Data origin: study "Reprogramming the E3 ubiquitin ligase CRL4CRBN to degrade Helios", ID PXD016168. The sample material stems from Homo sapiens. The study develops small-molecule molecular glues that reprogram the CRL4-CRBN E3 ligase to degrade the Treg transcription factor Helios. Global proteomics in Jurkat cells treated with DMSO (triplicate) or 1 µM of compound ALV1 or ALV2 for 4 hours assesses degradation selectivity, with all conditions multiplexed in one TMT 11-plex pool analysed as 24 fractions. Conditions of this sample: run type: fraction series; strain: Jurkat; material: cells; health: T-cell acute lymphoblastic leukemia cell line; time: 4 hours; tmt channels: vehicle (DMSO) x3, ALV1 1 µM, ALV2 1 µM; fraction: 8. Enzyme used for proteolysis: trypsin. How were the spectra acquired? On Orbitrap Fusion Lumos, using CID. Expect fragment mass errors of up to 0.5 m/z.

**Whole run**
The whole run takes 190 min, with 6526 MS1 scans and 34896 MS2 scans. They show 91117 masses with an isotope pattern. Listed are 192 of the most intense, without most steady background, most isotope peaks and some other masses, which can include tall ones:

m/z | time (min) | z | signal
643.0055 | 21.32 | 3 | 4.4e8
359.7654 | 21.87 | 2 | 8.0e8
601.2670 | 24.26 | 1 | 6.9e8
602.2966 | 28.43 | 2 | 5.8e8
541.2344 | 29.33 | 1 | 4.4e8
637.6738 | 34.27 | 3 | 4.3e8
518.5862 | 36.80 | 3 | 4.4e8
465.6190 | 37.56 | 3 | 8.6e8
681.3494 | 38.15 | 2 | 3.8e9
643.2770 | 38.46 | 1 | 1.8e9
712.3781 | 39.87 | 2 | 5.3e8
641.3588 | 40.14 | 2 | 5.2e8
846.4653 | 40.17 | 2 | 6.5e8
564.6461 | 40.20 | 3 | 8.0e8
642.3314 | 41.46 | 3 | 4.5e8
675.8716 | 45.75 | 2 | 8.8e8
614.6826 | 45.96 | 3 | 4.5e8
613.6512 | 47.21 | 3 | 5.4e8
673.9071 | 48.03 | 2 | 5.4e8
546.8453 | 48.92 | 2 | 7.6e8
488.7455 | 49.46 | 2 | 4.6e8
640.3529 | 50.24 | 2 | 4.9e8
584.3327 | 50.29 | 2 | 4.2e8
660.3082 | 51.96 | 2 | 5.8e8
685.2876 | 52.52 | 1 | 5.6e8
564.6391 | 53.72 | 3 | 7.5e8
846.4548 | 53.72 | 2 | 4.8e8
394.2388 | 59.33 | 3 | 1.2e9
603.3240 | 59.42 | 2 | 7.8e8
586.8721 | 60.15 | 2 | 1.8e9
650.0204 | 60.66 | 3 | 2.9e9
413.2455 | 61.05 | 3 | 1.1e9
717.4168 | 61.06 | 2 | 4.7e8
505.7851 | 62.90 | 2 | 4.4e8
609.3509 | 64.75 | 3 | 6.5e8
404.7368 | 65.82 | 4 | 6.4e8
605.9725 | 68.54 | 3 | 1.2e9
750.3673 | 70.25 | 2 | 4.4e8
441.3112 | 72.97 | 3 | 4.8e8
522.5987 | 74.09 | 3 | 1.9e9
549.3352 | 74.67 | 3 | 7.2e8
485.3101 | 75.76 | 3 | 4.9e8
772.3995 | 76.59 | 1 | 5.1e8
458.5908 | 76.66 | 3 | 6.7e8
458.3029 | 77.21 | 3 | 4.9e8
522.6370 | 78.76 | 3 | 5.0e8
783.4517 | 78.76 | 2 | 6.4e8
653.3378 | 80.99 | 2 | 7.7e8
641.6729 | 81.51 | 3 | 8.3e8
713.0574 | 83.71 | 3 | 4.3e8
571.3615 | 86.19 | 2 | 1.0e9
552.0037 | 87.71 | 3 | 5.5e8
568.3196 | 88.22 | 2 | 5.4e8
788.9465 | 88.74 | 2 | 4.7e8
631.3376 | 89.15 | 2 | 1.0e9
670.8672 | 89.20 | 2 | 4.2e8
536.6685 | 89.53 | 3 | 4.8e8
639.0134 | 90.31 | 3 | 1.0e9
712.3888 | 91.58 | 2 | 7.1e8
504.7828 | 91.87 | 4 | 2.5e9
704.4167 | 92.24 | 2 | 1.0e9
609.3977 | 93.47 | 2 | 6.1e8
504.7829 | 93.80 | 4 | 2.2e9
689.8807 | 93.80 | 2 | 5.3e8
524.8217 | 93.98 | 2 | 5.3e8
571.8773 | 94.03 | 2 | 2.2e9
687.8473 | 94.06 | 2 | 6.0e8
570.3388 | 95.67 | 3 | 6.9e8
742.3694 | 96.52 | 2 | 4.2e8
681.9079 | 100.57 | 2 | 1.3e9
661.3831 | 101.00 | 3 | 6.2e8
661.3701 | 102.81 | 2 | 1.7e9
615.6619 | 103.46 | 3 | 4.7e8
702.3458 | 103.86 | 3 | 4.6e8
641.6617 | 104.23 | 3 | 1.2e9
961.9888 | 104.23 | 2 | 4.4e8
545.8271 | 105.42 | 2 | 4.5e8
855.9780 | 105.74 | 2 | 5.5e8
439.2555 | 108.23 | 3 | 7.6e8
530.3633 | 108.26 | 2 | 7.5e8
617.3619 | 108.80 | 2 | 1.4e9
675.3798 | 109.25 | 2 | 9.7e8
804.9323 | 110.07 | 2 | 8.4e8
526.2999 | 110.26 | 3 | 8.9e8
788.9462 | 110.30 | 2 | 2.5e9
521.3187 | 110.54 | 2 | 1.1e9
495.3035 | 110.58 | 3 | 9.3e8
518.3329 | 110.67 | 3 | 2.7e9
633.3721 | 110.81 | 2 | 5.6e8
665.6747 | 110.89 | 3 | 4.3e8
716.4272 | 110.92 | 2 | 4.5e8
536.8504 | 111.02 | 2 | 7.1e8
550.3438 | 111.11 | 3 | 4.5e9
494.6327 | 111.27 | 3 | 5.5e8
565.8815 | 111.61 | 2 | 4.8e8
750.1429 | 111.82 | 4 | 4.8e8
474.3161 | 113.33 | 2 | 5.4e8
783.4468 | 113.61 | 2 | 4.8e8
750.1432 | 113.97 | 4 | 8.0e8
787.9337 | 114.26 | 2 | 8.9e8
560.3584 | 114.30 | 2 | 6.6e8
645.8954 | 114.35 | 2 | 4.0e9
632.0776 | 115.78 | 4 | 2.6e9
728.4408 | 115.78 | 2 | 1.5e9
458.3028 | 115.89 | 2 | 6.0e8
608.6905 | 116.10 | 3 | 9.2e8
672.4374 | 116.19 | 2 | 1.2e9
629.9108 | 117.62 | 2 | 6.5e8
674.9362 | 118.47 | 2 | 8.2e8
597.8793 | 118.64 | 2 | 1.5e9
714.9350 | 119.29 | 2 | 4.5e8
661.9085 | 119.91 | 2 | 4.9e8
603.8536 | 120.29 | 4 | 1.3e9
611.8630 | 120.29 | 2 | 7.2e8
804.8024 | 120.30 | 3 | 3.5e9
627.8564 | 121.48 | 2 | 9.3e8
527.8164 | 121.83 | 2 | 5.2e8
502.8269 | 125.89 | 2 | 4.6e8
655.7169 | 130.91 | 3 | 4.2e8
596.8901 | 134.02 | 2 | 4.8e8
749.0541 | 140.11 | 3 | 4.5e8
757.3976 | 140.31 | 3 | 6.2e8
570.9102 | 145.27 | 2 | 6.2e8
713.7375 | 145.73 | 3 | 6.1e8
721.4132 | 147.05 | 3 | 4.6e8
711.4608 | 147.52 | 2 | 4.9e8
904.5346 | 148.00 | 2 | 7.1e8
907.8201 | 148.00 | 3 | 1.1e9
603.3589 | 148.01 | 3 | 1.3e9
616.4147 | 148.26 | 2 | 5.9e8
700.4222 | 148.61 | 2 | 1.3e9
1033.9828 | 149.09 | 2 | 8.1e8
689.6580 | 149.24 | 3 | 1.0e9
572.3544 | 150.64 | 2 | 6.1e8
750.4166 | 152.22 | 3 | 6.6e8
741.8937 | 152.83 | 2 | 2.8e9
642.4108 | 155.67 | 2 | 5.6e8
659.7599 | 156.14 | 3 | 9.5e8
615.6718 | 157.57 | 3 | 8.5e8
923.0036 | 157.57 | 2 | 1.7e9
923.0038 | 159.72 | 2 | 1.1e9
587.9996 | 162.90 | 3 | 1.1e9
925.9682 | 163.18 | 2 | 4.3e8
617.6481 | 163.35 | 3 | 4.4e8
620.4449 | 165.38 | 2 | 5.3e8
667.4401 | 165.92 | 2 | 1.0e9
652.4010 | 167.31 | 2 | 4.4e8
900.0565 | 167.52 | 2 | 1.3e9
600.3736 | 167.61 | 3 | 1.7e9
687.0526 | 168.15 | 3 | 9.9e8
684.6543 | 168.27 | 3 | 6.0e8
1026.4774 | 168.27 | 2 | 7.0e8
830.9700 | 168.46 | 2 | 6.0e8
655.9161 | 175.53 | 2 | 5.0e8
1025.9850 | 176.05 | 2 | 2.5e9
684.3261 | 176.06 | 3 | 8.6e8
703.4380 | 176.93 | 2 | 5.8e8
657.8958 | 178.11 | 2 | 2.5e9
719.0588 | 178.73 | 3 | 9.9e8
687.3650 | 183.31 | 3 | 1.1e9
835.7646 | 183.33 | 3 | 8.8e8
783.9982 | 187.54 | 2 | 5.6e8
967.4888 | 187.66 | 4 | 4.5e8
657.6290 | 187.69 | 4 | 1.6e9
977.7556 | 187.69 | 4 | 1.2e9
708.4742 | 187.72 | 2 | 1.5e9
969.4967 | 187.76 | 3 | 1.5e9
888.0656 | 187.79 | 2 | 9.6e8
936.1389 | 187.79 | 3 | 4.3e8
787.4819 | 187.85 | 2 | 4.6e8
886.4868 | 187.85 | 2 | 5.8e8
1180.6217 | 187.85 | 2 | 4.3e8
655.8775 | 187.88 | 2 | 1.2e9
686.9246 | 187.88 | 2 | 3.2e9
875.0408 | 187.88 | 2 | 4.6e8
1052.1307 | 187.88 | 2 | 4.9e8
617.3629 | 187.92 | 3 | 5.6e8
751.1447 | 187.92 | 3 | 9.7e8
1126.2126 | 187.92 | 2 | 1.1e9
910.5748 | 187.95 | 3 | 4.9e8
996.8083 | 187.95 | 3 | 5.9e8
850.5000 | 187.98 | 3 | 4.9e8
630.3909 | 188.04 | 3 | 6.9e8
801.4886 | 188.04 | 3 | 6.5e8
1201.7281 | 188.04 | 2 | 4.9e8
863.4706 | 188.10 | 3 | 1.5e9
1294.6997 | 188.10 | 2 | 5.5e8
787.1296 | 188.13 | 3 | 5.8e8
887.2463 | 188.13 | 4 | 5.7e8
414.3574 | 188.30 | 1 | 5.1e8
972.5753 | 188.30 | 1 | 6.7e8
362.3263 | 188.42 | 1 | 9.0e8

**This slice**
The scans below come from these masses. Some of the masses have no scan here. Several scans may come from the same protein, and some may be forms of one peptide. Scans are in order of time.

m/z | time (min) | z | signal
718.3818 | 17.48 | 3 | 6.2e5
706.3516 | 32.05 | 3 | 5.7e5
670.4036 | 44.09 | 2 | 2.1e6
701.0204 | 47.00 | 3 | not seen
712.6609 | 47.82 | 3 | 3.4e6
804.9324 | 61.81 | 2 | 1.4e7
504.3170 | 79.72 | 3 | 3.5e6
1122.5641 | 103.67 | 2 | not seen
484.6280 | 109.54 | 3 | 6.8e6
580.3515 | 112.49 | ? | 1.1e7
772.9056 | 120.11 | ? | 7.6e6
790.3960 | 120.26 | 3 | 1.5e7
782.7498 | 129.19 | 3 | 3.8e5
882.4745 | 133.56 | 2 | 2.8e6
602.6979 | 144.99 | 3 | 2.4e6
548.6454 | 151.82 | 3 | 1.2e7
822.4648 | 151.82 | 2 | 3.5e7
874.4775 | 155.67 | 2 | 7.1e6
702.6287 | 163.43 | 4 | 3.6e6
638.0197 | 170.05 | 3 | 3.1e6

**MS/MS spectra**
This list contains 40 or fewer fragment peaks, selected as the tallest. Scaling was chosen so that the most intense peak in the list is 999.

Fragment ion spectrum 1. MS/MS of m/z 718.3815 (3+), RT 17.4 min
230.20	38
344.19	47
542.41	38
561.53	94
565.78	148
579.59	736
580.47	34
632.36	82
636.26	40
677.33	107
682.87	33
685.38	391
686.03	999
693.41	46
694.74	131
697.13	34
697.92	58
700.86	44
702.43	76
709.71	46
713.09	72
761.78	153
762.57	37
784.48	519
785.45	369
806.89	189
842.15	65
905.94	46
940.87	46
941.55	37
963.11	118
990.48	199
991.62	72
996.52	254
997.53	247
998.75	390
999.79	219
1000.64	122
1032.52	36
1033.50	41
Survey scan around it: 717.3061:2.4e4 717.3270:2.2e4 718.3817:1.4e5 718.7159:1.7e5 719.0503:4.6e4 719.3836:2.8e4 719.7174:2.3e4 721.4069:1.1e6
Ion assignments: 542.41 y5 | 784.48 y9 | 996.52 y11 +PD | 677.33 y12++ +K(tmt) | 713.09 y13++ +A | 761.78 y14++ +P | 561.53 y15+++ +C(cam) | 344.19 b1 +(tmt)-N | 632.36 b3 +QC(cam) | 579.59 b6++ +PAK(tmt) | 685.38 b8++ +PD | 806.89 b12++ | 990.48 b16++
Leading candidate: (tmt)-NQC(cam)PAK(tmt)PDGGGAPNGVR
How sure: firm, 99%
Other candidates: nothing close
From: Sphingosine-1-phosphate phosphatase 1 (SGPP1, Q9BX95)

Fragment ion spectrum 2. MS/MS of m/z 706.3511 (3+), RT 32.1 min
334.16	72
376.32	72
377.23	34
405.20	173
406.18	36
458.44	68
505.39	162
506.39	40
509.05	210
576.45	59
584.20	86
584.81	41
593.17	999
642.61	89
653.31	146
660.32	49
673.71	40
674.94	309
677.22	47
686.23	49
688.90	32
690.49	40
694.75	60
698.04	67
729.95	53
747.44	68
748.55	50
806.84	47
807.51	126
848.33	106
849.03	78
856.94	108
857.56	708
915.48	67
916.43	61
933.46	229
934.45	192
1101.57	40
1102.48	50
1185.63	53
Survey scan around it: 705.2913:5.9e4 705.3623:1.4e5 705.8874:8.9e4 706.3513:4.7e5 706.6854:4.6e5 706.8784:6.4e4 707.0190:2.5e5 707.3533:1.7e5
Ion assignments: 376.32 y1 +K(tmt) | 505.39 y2 +E | 576.45 y3 +A | 690.49 y4 +N | 509.05 y8++ | 593.17 y10++ +PA | 642.61 y11++ +V | 856.94 y16++ | 334.16 b3 +DM(ox)A | 405.20 b4 +A | 660.32 b7 +PGT | 933.46 b10 +SSV | 1101.57 b12 +PA | 806.84 b18++ | 915.48 b10-H2O | 458.44 b10-H2O++ | 584.20 y10-H2O++ or y10-NH3++ | 848.33 y16-H2O++ or y16-NH3++ | 406.18 b4 13C | 506.39 y2 13C
Leading candidate: DM(ox)AAPGTSSVPAPTAGNAEK(tmt)
How sure: firm, 99%
Other candidates: nothing close
From: Probable ATP-dependent RNA helicase DDX46 (DDX46, Q7L014)

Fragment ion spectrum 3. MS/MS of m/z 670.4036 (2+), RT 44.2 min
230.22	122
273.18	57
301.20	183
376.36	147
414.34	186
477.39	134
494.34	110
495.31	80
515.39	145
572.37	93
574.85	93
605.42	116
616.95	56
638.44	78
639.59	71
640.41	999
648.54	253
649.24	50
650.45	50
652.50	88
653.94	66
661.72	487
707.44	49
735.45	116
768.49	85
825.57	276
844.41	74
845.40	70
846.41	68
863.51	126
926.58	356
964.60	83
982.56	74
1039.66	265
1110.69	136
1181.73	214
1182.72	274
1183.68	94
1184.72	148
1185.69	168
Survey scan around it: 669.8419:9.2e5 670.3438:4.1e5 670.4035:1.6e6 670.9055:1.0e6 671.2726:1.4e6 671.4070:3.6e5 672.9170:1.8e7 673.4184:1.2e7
Ion assignments: 376.36 y1 +K(tmt) | 477.39 y2 +T | 605.42 y3 +Q | 768.49 y4 +Y | 825.57 y5 +G | 926.58 y6 +T | 1039.66 y7 +L | 301.20 b1 +(tmt)-A | 414.34 b2 +L | 515.39 b3 +T | 572.37 b4 +G | 735.45 b5 +Y | 863.51 b6 +Q | 964.60 b7 +T | 273.18 a1 | 707.44 a5 | 661.72 precursor-H2O++
Leading candidate: (tmt)-ALTGYQTK(tmt)
How sure: firm, 99%
Other candidates: nothing close
From: Probable ATP-dependent RNA helicase DDX46 (DDX46, Q7L014)

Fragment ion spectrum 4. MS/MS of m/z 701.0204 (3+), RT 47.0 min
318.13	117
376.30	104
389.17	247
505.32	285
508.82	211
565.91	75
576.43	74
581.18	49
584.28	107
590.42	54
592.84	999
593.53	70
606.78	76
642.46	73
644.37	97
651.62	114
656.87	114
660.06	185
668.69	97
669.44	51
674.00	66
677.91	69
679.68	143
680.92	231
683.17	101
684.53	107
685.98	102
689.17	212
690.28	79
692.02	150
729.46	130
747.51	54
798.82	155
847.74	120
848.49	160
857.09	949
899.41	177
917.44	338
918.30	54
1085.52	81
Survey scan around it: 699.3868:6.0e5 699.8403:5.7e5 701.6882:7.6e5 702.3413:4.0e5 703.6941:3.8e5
Against scan 2, this peptide measures about 15.99 Da lighter. Recurring here: that scan's y1, y2, y3, y8++, y10++ and y16++. Moved by the same mass: scan 2's b3 to 318.13, b4 to 389.17, b7 to 644.37, b10 to 917.44, b12 to 1085.52.
Ion assignments: 376.30 y1 +K(tmt) | 505.32 y2 +E | 576.43 y3 +A | 747.51 y5 +GN | 508.82 y8++ +PTA | 592.84 y10++ +PA | 685.98 y12++ +SV | 857.09 y16++ | 318.13 b3 +DMA | 389.17 b4 +A | 644.37 b7 +PGT | 917.44 b10 +SSV | 1085.52 b12 +PA | 677.91 b15++ +PTA | 798.82 b18++ +GNA | 899.41 b10-H2O | 729.46 y13++ or y5-H2O | 918.30 b10 13C
Leading candidate: DMAAPGTSSVPAPTAGNAEK(tmt)
How sure: firm, 99%
Other candidates: nothing close
From: Probable ATP-dependent RNA helicase DDX46 (DDX46, Q7L014)

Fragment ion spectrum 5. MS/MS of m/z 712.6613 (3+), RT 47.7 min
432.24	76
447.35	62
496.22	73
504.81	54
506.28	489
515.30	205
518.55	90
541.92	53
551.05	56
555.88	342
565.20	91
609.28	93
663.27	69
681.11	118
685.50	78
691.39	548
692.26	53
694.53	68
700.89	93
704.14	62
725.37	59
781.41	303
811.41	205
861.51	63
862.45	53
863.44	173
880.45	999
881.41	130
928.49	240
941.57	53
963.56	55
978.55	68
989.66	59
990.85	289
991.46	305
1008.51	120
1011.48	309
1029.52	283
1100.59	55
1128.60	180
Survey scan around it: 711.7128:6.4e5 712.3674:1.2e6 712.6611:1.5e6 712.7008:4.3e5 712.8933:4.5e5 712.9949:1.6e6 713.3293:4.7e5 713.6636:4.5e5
Ion assignments: nothing assigned
Leading candidate: no confident match

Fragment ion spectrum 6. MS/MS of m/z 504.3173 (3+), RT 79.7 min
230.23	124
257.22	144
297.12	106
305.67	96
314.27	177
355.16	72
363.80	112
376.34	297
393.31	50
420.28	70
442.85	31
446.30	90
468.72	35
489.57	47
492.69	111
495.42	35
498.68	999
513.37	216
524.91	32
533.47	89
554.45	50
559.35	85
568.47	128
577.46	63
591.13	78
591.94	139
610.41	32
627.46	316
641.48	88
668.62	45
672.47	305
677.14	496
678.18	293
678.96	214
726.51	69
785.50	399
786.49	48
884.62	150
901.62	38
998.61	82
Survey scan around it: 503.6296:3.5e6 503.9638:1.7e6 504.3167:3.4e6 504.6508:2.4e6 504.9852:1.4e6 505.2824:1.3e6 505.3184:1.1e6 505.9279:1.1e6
Ion assignments: 376.34 y1 +K(tmt) | 513.37 y2 +H | 257.22 y2++ | 627.46 y3 +N | 314.27 y3++ | 726.51 y4 +V | 363.80 y4++ | 420.28 y5++ +L | 533.47 y7++ +LL | 591.13 y8++ +D | 446.30 b2 +(tmt)-TD | 559.35 b3 +L | 672.47 b4 +L | 785.50 b5 +L | 393.31 b5++ | 884.62 b6 +V | 442.85 b6++ | 998.61 b7 +N | 568.47 b8++ +H | 495.42 y2-H2O | 610.41 y3-NH3 | 498.68 precursor-H2O+++ | 786.49 b5 13C
Leading candidate: (tmt)-TDLLLVNHK(tmt)
How sure: firm, 99%
Other candidates: nothing close
From: Lysine-specific demethylase 6A (KDM6A, O15550)

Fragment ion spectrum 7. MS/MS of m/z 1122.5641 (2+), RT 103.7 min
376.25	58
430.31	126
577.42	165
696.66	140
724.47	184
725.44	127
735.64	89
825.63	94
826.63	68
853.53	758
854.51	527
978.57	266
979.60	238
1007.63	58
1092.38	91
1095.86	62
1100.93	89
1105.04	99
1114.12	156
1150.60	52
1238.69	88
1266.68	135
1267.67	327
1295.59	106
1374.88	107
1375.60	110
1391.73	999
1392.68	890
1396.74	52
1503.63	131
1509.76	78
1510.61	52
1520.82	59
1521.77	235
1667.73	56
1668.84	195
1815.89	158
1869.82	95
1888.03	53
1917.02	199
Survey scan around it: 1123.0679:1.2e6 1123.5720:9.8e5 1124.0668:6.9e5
Ion assignments: 376.25 y1 +K(tmt) | 735.64 y5 | 978.57 y7 +EN | 1150.60 y9 +GD | 1391.73 y12 +PGS | 696.66 y12++ | 1520.82 y13 +E | 430.31 b2 +(tmt)-VT | 724.47 b4 +FF | 853.53 b5 +E | 1007.63 b7 +PG | 1266.68 b10 +SGD | 1509.76 b12 +EN | 1503.63 y13-NH3 | 1238.69 a10 | 577.42 y3 or b3 | 825.63 y14-H2O++ or a5 | 854.51 b5 13C | 1392.68 y12 13C | 1510.61 b12 13C
Leading candidate: (tmt)-VTFFEPGSGDENGTSNK(tmt)
How sure: firm, 99%
Other candidates: nothing close
From: Double-stranded RNA-binding protein Staufen homolog 1 (STAU1, O95793)

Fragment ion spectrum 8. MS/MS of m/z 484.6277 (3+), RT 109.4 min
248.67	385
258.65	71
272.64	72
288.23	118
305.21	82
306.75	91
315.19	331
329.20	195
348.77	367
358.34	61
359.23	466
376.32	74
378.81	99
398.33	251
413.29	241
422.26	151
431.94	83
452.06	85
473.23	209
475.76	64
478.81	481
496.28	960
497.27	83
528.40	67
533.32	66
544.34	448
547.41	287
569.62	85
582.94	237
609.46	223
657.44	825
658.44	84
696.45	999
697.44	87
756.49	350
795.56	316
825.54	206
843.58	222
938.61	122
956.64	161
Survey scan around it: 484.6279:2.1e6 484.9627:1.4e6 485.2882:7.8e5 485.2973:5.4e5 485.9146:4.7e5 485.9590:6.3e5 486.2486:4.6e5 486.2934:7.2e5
Ion assignments: 288.23 y2 +IR | 359.23 y3 +A | 496.28 y4 +H | 248.67 y4++ | 609.46 y5 +I | 305.21 y5++ | 696.45 y6 +S | 348.77 y6++ | 795.56 y7 +V | 398.33 y7++ | 358.34 b1 +(tmt)-Q | 544.34 b2 +W | 272.64 b2++ | 657.44 b3 +L | 329.20 b3++ | 756.49 b4 +V | 378.81 b4++ | 843.58 b5 +S | 422.26 b5++ | 956.64 b6 +I | 547.41 b7++ +H | 582.94 b8++ +A | 825.54 b5-H2O | 413.29 b5-H2O++ | 938.61 b6-H2O | 497.27 y4 13C | 658.44 b3 13C | 697.44 y6 13C
Leading candidate: (tmt)-QWLVSIHAIR
How sure: firm, 99%
Other candidates: nothing close
From: Protein phosphatase 1F (PPM1F, P49593)

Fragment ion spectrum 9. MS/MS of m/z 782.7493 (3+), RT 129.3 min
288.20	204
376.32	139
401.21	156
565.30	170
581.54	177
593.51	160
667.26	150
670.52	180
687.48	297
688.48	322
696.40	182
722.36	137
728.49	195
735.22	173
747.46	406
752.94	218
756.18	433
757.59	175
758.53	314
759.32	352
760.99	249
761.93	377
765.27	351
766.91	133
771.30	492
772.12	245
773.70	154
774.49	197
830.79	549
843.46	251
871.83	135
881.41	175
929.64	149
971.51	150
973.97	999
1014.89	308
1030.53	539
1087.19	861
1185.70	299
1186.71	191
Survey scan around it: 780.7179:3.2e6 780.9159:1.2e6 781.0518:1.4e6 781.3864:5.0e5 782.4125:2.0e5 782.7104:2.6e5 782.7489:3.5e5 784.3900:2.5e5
Ion assignments: 288.20 y2 +LR | 401.21 y3 +I | 687.48 y6 +TNA | 758.53 y7 +A | 581.54 y10++ +M(ox)QQ | 688.48 y12++ +DV | 843.46 b6 | 971.51 b7 +Q | 1185.70 b9 +DV | 593.51 b9++ | 667.26 b10++ +M(ox) | 830.79 b13++ +QQA | 881.41 b14++ +T | 973.97 b16++ +NA | 670.52 y6-NH3 | 728.49 a5 | 1186.71 b9 13C
Leading candidate: (tmt)-NLGIESQDVM(ox)QQATNAILR
How sure: firm, 99%
Other candidates: nothing close
From: Probable ATP-dependent RNA helicase DDX46 (DDX46, Q7L014)

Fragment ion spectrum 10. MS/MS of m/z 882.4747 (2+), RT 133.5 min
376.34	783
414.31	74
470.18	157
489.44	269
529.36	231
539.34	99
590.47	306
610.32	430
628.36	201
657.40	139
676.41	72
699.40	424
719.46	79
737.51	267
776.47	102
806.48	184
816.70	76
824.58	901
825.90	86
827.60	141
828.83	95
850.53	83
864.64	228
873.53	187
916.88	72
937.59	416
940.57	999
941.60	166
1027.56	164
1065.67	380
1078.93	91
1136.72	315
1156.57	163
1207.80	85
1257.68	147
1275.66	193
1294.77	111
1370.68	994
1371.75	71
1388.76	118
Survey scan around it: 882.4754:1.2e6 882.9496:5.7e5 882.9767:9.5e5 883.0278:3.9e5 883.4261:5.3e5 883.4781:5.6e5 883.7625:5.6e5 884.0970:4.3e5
Ion assignments: 376.34 y1 +K(tmt) | 489.44 y2 +L | 590.47 y3 +T | 737.51 y4 +M(ox) | 824.58 y5 +S | 937.59 y6 +L | 1065.67 y7 +Q | 1136.72 y8 +A | 1207.80 y9 +A | 1294.77 y10 +S | 776.47 y12++ +QE | 825.90 y13++ +V | 470.18 b4 | 628.36 b6 +SA | 699.40 b7 +A | 940.57 b9 +QL | 1027.56 b10 +S | 1275.66 b12 +M(ox)T | 1388.76 b13 +L | 719.46 y4-H2O | 806.48 y5-H2O | 539.34 b5-H2O | 610.32 b6-H2O | 1156.57 b11-H2O | 1257.68 b12-H2O | 1370.68 b13-H2O | 529.36 a5 | 873.53 precursor-H2O++ | 941.60 b9 13C
Leading candidate: (ac)-AVQESAAQLSM(ox)TLK(tmt)
How sure: firm, 99%
Other candidates: nothing close
From: E3 ubiquitin-protein transferase MAEA (MAEA, Q7L5Y9)

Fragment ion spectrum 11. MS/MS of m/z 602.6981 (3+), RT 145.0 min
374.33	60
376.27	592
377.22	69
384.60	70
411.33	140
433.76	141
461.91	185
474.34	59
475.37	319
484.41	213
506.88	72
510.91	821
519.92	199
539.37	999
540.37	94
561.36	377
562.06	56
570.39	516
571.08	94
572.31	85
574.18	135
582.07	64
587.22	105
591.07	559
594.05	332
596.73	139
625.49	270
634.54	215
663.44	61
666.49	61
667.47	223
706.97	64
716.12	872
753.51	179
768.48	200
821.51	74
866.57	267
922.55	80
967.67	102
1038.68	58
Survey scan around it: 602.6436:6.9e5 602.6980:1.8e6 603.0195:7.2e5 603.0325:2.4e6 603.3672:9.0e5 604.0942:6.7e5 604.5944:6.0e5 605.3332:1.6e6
Ion assignments: 376.27 y1 +K(tmt) | 539.37 y2 +Y | 667.47 y3 +Q | 768.48 y4 +T | 753.51 b5 | 866.57 b6 +I | 433.76 b6++ | 967.67 b7 +T | 484.41 b7++ | 1038.68 b8 +A | 519.92 b8++ | 570.39 b9++ +T | 634.54 b10++ +Q | 716.12 b11++ +Y | 821.51 y5-H2O | 922.55 y6-H2O | 461.91 y6-H2O++ | 475.37 b7-H2O++ | 510.91 b8-H2O++ | 561.36 b9-H2O++ | 625.49 b10-H2O++ | 706.97 b11-H2O++ | 596.73 precursor-H2O+++ | 377.22 y1 13C | 540.37 y2 13C
Leading candidate: (tmt)-LAPEIITATQYK(tmt)
How sure: firm, 99%
Other candidates: nothing close
From: Inactive tyrosine-protein kinase PEAK1 (PEAK1, Q9H792)

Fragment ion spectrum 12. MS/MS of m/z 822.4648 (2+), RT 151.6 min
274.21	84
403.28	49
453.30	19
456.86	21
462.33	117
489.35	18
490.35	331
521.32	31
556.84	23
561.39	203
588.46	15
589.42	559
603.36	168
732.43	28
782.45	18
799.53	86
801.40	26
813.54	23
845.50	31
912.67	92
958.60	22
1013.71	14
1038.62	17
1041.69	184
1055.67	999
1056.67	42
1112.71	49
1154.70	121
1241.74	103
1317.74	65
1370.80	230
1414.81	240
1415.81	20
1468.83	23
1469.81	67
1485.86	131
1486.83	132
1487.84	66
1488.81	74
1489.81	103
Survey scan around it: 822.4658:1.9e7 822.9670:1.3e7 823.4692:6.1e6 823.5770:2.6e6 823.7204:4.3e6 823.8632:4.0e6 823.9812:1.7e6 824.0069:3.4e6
Ion assignments: 274.21 y2 +VR | 403.28 y3 +E | 603.36 y5 +AE | 732.43 y6 +E | 845.50 y7 +L | 958.60 y8 +L | 1055.67 y9 +P | 1154.70 y10 +V | 1317.74 y11 +Y | 490.35 b2 +(tmt)-PY | 589.42 b3 +V | 799.53 b5 +PL | 912.67 b6 +L | 1041.69 b7 +E | 1112.71 b8 +A | 1241.74 b9 +E | 1370.80 b10 +E | 1469.81 b11 +V | 1038.62 y9-NH3 | 462.33 a2 | 561.39 a3 | 1013.71 a7 | 813.54 precursor-H2O++ | 1056.67 y9 13C
Leading candidate: (tmt)-PYVPLLEAEEVR
How sure: firm, 99%
Other candidates: nothing close
From: ATP-dependent RNA helicase DHX30 (DHX30, Q7L2E3)

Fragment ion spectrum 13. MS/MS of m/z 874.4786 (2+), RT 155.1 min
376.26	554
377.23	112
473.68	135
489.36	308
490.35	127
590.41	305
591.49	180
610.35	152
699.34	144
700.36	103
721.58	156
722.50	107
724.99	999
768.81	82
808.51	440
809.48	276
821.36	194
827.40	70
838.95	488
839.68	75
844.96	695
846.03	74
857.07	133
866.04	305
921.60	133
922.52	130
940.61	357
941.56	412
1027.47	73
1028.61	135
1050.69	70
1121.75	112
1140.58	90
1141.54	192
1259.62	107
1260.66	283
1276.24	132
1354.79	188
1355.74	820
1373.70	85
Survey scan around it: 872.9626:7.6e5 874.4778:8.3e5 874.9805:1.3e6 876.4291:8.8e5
Compared with scan 10, the neutral mass is about 15.99 Da lighter. Recurring here: scan 10's b7, b9, b10, y1, y2 and y3. Moved by the same mass: that scan's b12 to 1259.62, y4 to 721.58, y5 to 808.51, y6 to 921.60.
Ion assignments: 376.26 y1 +K(tmt) | 489.36 y2 +L | 590.41 y3 +T | 721.58 y4 +M | 808.51 y5 +S | 921.60 y6 +L | 699.34 b7 | 827.40 b8 +Q | 940.61 b9 +L | 1027.47 b10 +S | 1259.62 b12 +MT | 1260.66 y10-H2O | 610.35 b6-H2O | 1140.58 b11-H2O | 1141.54 b11-NH3 | 377.23 y1 13C | 490.35 y2 13C | 809.48 y5 13C
Leading candidate: (ac)-AVQESAAQLSMTLK(tmt)
How sure: firm, 99%
Other candidates: nothing close
From: E3 ubiquitin-protein transferase MAEA (MAEA, Q7L5Y9)

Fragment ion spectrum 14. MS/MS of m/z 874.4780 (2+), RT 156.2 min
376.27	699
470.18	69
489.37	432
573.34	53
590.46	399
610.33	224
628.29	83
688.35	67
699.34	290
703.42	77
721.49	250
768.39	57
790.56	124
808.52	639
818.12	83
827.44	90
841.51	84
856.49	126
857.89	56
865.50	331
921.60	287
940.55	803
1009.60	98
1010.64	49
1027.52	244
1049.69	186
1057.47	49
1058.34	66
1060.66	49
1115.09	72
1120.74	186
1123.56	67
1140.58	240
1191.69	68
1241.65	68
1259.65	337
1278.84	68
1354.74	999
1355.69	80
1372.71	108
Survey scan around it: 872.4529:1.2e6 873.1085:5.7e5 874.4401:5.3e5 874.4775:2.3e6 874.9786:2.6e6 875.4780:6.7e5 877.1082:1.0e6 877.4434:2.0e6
Same precursor as scan 13. Recurring here: scan 13's b10, b12, y1, y2, y3, y4, y5 and y6.
Ion assignments: 376.27 y1 +K(tmt) | 489.37 y2 +L | 590.46 y3 +T | 721.49 y4 +M | 808.52 y5 +S | 921.60 y6 +L | 1049.69 y7 +Q | 1120.74 y8 +A | 1191.69 y9 +A | 1278.84 y10 +S | 768.39 y12++ +QE | 818.12 y13++ +V | 470.18 b4 | 628.29 b6 +SA | 699.34 b7 +A | 827.44 b8 +Q | 940.55 b9 +L | 1027.52 b10 +S | 1259.65 b12 +MT | 1372.71 b13 +L | 573.34 y3-NH3 | 703.42 y4-H2O | 790.56 y5-H2O | 610.33 b6-H2O | 1009.60 b10-H2O | 1140.58 b11-H2O | 1241.65 b12-H2O | 1354.74 b13-H2O | 865.50 precursor-H2O++
Leading candidate: (ac)-AVQESAAQLSMTLK(tmt)
How sure: firm, 99%
Other candidates: nothing close
From: E3 ubiquitin-protein transferase MAEA (MAEA, Q7L5Y9)

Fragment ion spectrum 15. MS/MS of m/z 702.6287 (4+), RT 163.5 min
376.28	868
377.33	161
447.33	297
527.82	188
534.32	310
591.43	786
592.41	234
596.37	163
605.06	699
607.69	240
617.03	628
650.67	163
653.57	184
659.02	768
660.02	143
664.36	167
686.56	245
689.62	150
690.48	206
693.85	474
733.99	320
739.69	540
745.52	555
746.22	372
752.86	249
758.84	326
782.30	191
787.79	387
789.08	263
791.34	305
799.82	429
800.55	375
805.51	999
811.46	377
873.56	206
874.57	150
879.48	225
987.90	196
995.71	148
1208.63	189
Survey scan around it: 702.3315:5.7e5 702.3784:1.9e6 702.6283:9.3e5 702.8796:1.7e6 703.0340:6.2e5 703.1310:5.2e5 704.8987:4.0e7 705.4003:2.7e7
Ion assignments: 376.28 y1 +K(tmt) | 447.33 y2 +A | 534.32 y3 +S | 591.43 y4 +G | 799.82 y14++ | 879.48 b5 | 1208.63 b8 +SQN | 653.57 b9++ +P | 745.52 b11++ +LA | 789.08 b12++ +S | 995.71 b16++ | 377.33 y1 13C | 592.41 y4 13C
Leading candidate: (tmt)-DYEIESQNPLASPTNTLLGSAK(tmt) with an M+1 precursor
How sure: good, 90%
Other candidates: nothing close
From: FMR1-interacting protein NUFIP2 (NUFIP2, Q7Z417)

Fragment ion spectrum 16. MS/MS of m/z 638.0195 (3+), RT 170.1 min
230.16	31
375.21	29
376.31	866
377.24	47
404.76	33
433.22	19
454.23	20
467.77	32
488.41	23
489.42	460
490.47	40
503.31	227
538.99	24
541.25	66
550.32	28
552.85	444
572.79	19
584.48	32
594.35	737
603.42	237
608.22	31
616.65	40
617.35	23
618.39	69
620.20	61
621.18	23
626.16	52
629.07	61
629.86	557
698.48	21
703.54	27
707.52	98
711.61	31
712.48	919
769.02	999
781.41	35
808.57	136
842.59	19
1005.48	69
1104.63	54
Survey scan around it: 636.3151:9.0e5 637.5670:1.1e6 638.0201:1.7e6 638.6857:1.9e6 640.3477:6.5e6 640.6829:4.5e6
Ion assignments: 376.31 y1 +K(tmt) | 489.42 y2 +L | 707.52 y4 +AF | 808.57 y5 +T | 404.76 y5++ | 698.48 y10++ | 467.77 b6++ | 1005.48 b7 +A | 503.31 b7++ | 1104.63 b8 +V | 552.85 b8++ | 603.42 b9++ +T | 712.48 b11++ +AF | 769.02 b12++ +L | 594.35 b9-H2O++ | 629.86 b10-H2O++ | 703.54 b11-H2O++ | 377.24 y1 13C | 490.47 y2 13C
Leading candidate: (tmt)-VGMC(cam)EQAVTAFLK(tmt)
How sure: firm, 99%
Other candidates: nothing close
From: WD repeat-containing protein 35 (WDR35, Q9P2L0)

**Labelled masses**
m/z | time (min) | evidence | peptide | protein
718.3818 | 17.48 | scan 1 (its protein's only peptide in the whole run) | (tmt)-NQC(cam)PAK(tmt)PDGGGAPNGVR | SGPP1 (rests on one peptide)
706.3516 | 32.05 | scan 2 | DM(ox)AAPGTSSVPAPTAGNAEK(tmt) | DDX46
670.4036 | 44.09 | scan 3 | (tmt)-ALTGYQTK(tmt) | DDX46
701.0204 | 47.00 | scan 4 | DMAAPGTSSVPAPTAGNAEK(tmt) | DDX46
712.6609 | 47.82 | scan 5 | unassigned | -
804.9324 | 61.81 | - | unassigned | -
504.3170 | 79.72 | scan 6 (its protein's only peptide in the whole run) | (tmt)-TDLLLVNHK(tmt) | KDM6A (rests on one peptide)
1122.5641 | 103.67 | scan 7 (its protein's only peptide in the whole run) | (tmt)-VTFFEPGSGDENGTSNK(tmt) | STAU1 (rests on one peptide)
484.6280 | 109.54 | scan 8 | (tmt)-QWLVSIHAIR | PPM1F
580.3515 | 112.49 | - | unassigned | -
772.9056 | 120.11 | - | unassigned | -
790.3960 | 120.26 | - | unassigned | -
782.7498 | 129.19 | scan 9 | (tmt)-NLGIESQDVM(ox)QQATNAILR | DDX46
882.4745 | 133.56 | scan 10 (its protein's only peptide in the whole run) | (ac)-AVQESAAQLSM(ox)TLK(tmt) | MAEA (rests on one peptide)
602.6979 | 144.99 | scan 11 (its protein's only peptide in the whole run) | (tmt)-LAPEIITATQYK(tmt) | PEAK1 (rests on one peptide)
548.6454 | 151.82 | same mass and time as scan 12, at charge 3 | (tmt)-PYVPLLEAEEVR | DHX30
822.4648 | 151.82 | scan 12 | (tmt)-PYVPLLEAEEVR | DHX30
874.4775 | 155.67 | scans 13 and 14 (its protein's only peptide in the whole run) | (ac)-AVQESAAQLSMTLK(tmt) | MAEA (rests on one peptide)
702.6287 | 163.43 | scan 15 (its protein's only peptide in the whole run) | (tmt)-DYEIESQNPLASPTNTLLGSAK(tmt) with an M+1 precursor | NUFIP2 (rests on one peptide)
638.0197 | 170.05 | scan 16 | (tmt)-VGMC(cam)EQAVTAFLK(tmt) | WDR35

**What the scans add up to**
- Scans 2, 3, 4 and 9: 3 peptides of Probable ATP-dependent RNA helicase DDX46 (DDX46, Q7L014). These scans cover residues 306-313, 829-848 and 864-882 of its 1031 residues.